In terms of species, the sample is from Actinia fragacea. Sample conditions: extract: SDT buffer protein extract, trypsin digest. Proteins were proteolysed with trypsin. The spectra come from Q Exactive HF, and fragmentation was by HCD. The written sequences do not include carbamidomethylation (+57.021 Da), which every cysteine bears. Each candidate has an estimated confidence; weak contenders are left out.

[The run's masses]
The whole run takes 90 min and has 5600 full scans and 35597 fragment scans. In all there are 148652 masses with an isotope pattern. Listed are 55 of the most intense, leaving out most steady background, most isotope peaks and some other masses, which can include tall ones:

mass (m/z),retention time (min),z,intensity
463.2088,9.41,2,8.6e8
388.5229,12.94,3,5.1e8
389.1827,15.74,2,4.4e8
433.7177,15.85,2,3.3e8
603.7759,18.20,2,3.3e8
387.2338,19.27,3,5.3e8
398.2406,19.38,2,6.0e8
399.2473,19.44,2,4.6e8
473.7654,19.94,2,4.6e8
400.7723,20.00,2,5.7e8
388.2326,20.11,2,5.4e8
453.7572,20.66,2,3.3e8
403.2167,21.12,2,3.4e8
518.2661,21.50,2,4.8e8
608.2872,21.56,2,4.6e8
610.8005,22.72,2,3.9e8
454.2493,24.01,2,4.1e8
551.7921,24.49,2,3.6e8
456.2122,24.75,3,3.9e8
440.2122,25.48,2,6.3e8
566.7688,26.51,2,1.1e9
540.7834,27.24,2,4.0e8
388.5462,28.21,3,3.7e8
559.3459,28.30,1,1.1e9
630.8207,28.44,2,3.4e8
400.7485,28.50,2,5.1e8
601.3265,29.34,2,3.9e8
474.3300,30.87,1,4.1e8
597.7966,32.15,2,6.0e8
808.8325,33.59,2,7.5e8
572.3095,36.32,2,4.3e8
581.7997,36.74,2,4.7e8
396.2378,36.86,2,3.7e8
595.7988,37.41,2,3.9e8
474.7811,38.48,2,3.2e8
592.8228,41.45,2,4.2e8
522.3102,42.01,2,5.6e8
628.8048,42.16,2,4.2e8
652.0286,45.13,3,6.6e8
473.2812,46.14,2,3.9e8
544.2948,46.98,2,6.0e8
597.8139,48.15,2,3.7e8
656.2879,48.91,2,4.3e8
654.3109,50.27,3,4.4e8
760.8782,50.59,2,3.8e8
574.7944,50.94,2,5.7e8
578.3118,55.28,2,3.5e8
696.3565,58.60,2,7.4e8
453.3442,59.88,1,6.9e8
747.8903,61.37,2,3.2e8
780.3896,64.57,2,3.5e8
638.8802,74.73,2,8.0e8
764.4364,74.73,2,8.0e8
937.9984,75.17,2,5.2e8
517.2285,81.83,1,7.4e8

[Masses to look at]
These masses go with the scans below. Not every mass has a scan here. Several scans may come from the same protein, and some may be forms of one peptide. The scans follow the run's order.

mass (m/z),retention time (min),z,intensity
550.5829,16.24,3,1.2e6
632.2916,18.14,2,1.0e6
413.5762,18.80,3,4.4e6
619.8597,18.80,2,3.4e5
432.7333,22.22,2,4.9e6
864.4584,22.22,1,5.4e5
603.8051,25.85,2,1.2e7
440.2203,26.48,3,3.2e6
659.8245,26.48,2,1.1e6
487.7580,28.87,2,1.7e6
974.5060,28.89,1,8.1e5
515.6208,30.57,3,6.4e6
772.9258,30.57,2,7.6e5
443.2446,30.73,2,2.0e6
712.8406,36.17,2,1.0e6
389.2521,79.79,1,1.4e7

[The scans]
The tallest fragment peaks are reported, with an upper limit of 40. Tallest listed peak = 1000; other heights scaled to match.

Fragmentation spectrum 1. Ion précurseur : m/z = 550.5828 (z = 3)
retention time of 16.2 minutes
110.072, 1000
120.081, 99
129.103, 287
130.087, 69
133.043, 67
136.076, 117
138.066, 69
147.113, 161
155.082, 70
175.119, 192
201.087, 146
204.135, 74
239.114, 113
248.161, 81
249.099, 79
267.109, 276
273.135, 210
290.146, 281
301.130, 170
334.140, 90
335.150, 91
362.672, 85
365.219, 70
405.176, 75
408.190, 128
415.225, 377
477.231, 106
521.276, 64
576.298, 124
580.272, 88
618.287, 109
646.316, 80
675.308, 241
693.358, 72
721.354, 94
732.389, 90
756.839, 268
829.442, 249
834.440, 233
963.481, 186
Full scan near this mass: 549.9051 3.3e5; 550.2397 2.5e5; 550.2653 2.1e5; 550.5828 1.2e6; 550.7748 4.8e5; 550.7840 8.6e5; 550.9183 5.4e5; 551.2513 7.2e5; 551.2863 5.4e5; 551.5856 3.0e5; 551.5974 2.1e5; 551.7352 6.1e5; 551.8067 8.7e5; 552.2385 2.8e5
Possible peptides:
  HYNGPEVEYRDDR | 99%
Labelled peaks:
110.072	Imm-H
136.076	Imm-Y
155.082	internal GP
175.119	y1
273.135	a2
290.146	y2
301.130	b2
362.672	y5(2+)
405.176	y3
618.287	y10(2+)
675.308	y11(2+)
756.839	y12(2+)

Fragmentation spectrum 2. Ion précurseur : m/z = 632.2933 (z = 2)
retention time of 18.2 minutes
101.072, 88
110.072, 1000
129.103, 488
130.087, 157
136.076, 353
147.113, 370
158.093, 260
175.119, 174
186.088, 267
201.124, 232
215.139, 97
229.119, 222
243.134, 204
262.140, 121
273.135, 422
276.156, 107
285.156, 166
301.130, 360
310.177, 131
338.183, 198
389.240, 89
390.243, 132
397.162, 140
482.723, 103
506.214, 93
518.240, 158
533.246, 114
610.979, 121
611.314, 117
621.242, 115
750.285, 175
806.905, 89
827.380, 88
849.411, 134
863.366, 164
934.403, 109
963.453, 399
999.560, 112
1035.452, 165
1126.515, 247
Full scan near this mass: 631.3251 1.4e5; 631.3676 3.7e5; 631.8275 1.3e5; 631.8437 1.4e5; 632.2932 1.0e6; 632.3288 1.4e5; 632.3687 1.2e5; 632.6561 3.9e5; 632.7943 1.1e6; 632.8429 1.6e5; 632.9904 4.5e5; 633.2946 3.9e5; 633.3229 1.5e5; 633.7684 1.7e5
Possible peptides:
  HYNGPEVEYR | 99%
Labelled peaks:
110.072	Imm-H
136.076	Imm-Y
158.093	y1-NH3
175.119	y1
201.124	internal EV-CO
229.119	internal EV
273.135	a2
301.130	b2
338.183	y2
397.162	b3-H2O
849.411	y7
963.453	y8
1126.515	y9

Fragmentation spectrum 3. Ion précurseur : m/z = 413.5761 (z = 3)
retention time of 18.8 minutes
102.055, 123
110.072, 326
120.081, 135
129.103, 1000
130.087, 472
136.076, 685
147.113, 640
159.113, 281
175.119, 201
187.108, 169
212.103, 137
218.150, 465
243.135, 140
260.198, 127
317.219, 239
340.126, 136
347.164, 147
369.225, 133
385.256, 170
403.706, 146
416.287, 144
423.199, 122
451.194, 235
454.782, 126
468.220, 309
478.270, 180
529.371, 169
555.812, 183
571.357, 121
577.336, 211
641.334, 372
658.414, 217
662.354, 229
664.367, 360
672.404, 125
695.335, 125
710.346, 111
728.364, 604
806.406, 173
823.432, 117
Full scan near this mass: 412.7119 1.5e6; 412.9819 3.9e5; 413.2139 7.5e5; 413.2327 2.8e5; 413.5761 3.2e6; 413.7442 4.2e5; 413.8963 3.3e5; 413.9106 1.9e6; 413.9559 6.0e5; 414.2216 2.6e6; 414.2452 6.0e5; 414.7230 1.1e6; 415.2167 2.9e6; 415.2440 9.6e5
Possible peptides:
  KSDHLELVVAK | 99%
Labelled peaks:
102.055	Imm-E
110.072	Imm-H
129.103	y1-H2O
130.087	y1-NH3
147.113	y1
159.113	y3(2+)
218.150	y2
243.135	internal LE
317.219	y3
340.126	internal SDH
347.164	b6-NH3(2+)
403.706	b7-NH3(2+)
416.287	y4
451.194	b4-NH3
454.782	y8(2+)
468.220	b4
529.371	y5
555.812	y10(2+)
658.414	y6
710.346	b6
806.406	b7-NH3
823.432	b7

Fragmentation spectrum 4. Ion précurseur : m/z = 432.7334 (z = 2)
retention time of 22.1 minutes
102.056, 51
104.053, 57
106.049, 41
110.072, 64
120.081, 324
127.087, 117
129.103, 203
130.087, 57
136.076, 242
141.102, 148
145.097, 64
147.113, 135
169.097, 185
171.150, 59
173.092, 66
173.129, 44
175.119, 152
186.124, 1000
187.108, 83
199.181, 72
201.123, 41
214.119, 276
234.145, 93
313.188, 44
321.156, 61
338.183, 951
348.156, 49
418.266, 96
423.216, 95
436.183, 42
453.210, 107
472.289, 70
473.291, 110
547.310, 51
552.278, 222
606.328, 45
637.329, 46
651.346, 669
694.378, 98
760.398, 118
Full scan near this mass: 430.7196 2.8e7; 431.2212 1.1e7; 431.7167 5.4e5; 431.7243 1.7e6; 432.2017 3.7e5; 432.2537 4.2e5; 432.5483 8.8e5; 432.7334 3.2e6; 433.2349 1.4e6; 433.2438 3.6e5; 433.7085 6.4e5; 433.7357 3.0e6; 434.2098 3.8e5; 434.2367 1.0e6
Possible peptides:
  NVVVDYR | 99%
Labelled peaks:
136.076	Imm-Y
175.119	y1
186.124	a2
214.119	b2
313.188	b3
321.156	y2-NH3
338.183	y2
436.183	y3-NH3
453.210	y3
552.278	y4
651.346	y5

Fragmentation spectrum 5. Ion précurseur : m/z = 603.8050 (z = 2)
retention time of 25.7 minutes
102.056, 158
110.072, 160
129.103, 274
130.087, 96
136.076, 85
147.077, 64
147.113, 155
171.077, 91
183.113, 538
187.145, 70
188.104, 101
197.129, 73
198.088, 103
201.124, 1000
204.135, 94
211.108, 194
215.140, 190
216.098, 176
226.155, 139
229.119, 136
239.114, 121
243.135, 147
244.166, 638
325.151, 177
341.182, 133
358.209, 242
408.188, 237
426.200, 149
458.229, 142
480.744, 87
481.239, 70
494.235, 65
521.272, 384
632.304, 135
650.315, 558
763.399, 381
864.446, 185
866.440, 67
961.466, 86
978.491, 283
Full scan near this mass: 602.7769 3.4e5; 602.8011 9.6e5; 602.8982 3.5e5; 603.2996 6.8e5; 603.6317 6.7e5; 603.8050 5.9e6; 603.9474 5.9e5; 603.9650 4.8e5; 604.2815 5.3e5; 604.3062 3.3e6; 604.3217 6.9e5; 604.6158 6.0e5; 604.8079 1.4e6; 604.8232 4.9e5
Possible peptides: not identified

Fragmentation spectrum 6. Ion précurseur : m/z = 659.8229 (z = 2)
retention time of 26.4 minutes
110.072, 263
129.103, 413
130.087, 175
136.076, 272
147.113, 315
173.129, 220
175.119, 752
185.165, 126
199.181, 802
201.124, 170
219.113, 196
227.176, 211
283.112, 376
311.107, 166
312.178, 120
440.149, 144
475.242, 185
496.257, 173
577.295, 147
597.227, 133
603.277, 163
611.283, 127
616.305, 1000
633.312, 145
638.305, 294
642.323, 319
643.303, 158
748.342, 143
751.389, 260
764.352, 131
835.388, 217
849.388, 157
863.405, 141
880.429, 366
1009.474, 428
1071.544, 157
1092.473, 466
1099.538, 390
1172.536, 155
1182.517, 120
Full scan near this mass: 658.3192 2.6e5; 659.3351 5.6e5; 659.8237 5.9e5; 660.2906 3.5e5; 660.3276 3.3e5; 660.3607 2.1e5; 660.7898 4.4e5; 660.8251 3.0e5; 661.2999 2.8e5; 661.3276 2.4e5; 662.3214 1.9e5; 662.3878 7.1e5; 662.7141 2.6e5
Possible peptides:
  IINETHDYWK | 90%
Labelled peaks:
110.072	Imm-H
129.103	y1-H2O
130.087	y1-NH3
136.076	Imm-Y
147.113	y1
199.181	a2
227.176	b2
496.257	y3
603.277	y9(2+)
611.283	y4
748.342	y5
849.388	y6
1092.473	y8
1172.536	b9
Probably mixed in: M[Oxidation]YEELYYHR (2+, m/z 660.29): y1 175.119, b2 311.107, y2 312.178, b3 440.149, y3 475.242, y4 638.305, y5 751.389, y6 880.429, y7 1009.474

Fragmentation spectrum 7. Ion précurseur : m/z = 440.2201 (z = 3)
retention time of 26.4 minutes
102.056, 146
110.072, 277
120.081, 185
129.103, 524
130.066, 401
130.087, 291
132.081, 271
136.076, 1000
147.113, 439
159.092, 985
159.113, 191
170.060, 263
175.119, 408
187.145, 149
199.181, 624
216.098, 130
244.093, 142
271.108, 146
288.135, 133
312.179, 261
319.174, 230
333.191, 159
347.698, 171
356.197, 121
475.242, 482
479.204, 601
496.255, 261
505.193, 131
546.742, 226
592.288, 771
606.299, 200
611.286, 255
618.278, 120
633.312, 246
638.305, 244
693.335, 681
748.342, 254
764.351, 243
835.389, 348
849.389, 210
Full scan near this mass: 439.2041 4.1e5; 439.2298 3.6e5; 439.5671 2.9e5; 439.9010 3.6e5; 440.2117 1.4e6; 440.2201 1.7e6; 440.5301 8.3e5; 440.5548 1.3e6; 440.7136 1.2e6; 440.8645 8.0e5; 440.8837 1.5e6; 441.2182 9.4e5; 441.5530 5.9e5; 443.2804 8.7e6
The same neutral mass as scan 6, in a different charge state and at about the same time. Recurring here: that scan's y1, y3, y4, y5 and y6.
Possible peptides:
  IINETHDYWK | 99%
Labelled peaks:
102.056	Imm-E
110.072	Imm-H
129.103	y1-H2O
130.087	y1-NH3
136.076	Imm-Y
147.113	y1
159.092	Imm-W
199.181	a2
333.191	y2
496.255	y3
546.742	y8(2+)
611.286	y4
748.342	y5
849.389	y6

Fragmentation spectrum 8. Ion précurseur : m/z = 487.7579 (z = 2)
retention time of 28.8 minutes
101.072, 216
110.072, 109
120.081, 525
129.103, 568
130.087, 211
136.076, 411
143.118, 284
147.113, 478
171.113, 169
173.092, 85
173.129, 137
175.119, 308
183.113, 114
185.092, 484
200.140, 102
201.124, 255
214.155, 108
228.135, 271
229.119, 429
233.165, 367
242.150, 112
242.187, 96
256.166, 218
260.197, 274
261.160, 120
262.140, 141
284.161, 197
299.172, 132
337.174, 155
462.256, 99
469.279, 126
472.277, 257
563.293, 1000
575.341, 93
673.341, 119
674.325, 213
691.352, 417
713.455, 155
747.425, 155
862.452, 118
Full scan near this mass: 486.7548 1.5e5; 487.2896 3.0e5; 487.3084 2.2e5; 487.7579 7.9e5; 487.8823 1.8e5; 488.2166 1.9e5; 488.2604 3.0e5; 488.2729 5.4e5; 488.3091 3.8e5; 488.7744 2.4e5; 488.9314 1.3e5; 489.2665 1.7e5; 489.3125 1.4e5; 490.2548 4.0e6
Possible peptides:
  [Acetyl]-AAVQPYQR | 99%
Labelled peaks:
101.072	Imm-Q
136.076	Imm-Y
175.119	y1
185.092	b2
256.166	a3
284.161	b3
299.172	internal AVQ
563.293	y4
674.325	y5-NH3
691.352	y5
Probably mixed in: LDTALTVDK (2+, m/z 488.27): y1 147.113, b2 229.119, y2 262.140, y4 462.256, y5 575.341, y7 747.425, y8 862.452

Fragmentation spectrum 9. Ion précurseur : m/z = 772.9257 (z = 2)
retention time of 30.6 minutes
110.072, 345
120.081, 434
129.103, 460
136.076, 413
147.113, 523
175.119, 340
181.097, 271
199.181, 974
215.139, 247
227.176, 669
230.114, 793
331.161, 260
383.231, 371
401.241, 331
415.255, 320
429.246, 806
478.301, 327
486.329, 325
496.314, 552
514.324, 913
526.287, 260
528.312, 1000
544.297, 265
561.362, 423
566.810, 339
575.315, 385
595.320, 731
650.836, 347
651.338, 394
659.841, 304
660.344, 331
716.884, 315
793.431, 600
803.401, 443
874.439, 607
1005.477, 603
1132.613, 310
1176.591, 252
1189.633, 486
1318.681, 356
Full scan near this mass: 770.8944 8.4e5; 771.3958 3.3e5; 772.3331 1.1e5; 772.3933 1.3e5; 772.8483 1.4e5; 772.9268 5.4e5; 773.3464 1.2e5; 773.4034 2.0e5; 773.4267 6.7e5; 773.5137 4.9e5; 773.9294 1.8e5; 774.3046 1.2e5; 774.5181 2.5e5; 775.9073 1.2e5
Possible peptides:
  LLEGPELHQPQGVK | 90%
Labelled peaks:
110.072	Imm-H
129.103	y1-H2O
147.113	y1
199.181	a2
227.176	b2
528.312	y5
566.810	y10(2+)
595.320	y11(2+)
650.836	y12-H2O(2+)
651.338	y12-H2O(2+)+i
659.841	y12(2+)
660.344	y12(2+)+i
793.431	y7
1132.613	y10
1189.633	y11
1318.681	y12

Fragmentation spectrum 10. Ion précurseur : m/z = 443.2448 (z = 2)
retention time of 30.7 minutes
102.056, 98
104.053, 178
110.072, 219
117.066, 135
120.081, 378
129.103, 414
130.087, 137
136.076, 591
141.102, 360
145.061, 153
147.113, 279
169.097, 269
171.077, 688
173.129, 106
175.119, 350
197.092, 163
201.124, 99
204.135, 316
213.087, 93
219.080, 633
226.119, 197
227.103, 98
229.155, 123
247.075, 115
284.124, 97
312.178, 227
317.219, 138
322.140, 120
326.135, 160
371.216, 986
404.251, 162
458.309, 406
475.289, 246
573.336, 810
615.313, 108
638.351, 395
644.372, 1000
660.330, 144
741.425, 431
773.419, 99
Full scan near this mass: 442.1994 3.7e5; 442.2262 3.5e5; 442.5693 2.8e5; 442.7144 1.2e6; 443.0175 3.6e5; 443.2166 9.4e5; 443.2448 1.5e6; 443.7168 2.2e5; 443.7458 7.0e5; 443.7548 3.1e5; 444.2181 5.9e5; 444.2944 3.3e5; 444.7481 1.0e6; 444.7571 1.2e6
Possible peptides:
  GSPADGLLR | 99%
Labelled peaks:
117.066	a2
145.061	b2
175.119	y1
284.124	internal PAD
371.216	y7(2+)
458.309	y4
573.336	y5
644.372	y6
741.425	y7
Probably mixed in: DMYASLGK (2+, m/z 442.71): y1 147.113, y2 204.135, b2 247.075, y3 317.219, y4 404.251, y5 475.289, y6 638.351

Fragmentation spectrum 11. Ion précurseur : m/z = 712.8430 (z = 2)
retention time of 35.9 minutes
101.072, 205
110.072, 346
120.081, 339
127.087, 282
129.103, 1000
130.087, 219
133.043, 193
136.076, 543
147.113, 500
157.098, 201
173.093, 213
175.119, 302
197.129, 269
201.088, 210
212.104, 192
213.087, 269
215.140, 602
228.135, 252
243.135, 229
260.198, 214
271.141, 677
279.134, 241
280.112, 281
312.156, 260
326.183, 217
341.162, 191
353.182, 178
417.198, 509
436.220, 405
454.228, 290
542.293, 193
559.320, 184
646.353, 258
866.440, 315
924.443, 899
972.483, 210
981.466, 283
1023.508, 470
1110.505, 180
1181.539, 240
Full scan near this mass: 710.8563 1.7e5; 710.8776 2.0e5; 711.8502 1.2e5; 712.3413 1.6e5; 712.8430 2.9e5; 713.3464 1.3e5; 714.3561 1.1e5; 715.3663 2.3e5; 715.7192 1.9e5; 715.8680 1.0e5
Possible peptides:
  ELAEDGYSGVEVR selected as M+1 | 90%
Labelled peaks:
136.076	Imm-Y
175.119	y1
215.140	a2
243.135	b2
542.293	y5-NH3
559.320	y5
646.353	y6
866.440	y8
981.466	y9
1110.505	y10
1181.539	y11

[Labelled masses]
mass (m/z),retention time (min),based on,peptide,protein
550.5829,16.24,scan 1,HYNGPEVEYRDDR,Tight junction protein ZO-1-like isoform X1 (A0A6P8J083)
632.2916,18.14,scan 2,HYNGPEVEYR,Tight junction protein ZO-1-like isoform X1 (A0A6P8J083)
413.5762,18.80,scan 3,KSDHLELVVAK,Tight junction protein ZO-1-like isoform X1 (A0A6P8J083)
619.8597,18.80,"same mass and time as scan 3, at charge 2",KSDHLELVVAK,Tight junction protein ZO-1-like isoform X1 (A0A6P8J083)
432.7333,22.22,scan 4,NVVVDYR,Tight junction protein ZO-1-like isoform X1 (A0A6P8J083)
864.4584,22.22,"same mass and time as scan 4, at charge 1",NVVVDYR,Tight junction protein ZO-1-like isoform X1 (A0A6P8J083)
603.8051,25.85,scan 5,unknown,-
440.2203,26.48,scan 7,IINETHDYWK,Inorganic pyrophosphatase (A0A6P8HE66)
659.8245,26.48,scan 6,IINETHDYWK,Inorganic pyrophosphatase (A0A6P8HE66)
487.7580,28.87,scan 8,[Acetyl]-AAVQPYQR,Tight junction protein ZO-1-like isoform X1 (A0A6P8J083)
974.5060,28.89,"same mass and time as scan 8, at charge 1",[Acetyl]-AAVQPYQR,Tight junction protein ZO-1-like isoform X1 (A0A6P8J083)
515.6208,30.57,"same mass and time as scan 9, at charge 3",LLEGPELHQPQGVK,Multifunctional fusion protein (A0A6P8HW32)
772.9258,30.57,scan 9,LLEGPELHQPQGVK,Multifunctional fusion protein (A0A6P8HW32)
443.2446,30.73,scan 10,GSPADGLLR,Tight junction protein ZO-1-like isoform X1 (A0A6P8J083)
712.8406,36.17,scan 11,ELAEDGYSGVEVR selected as M+1,40S ribosomal protein S3 (A0A6P8IHX1)
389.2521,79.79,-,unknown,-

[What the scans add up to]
- Scans 1, 2, 3, 4, 8 and 10: 6 peptides of Tight junction protein ZO-1-like isoform X1 (LOC116307187, A0A6P8J083, Actinia tenebrosa). These scans cover residues 2-9, 267-275, 394-404, 1104-1116 and 1366-1372 of its 1685 residues.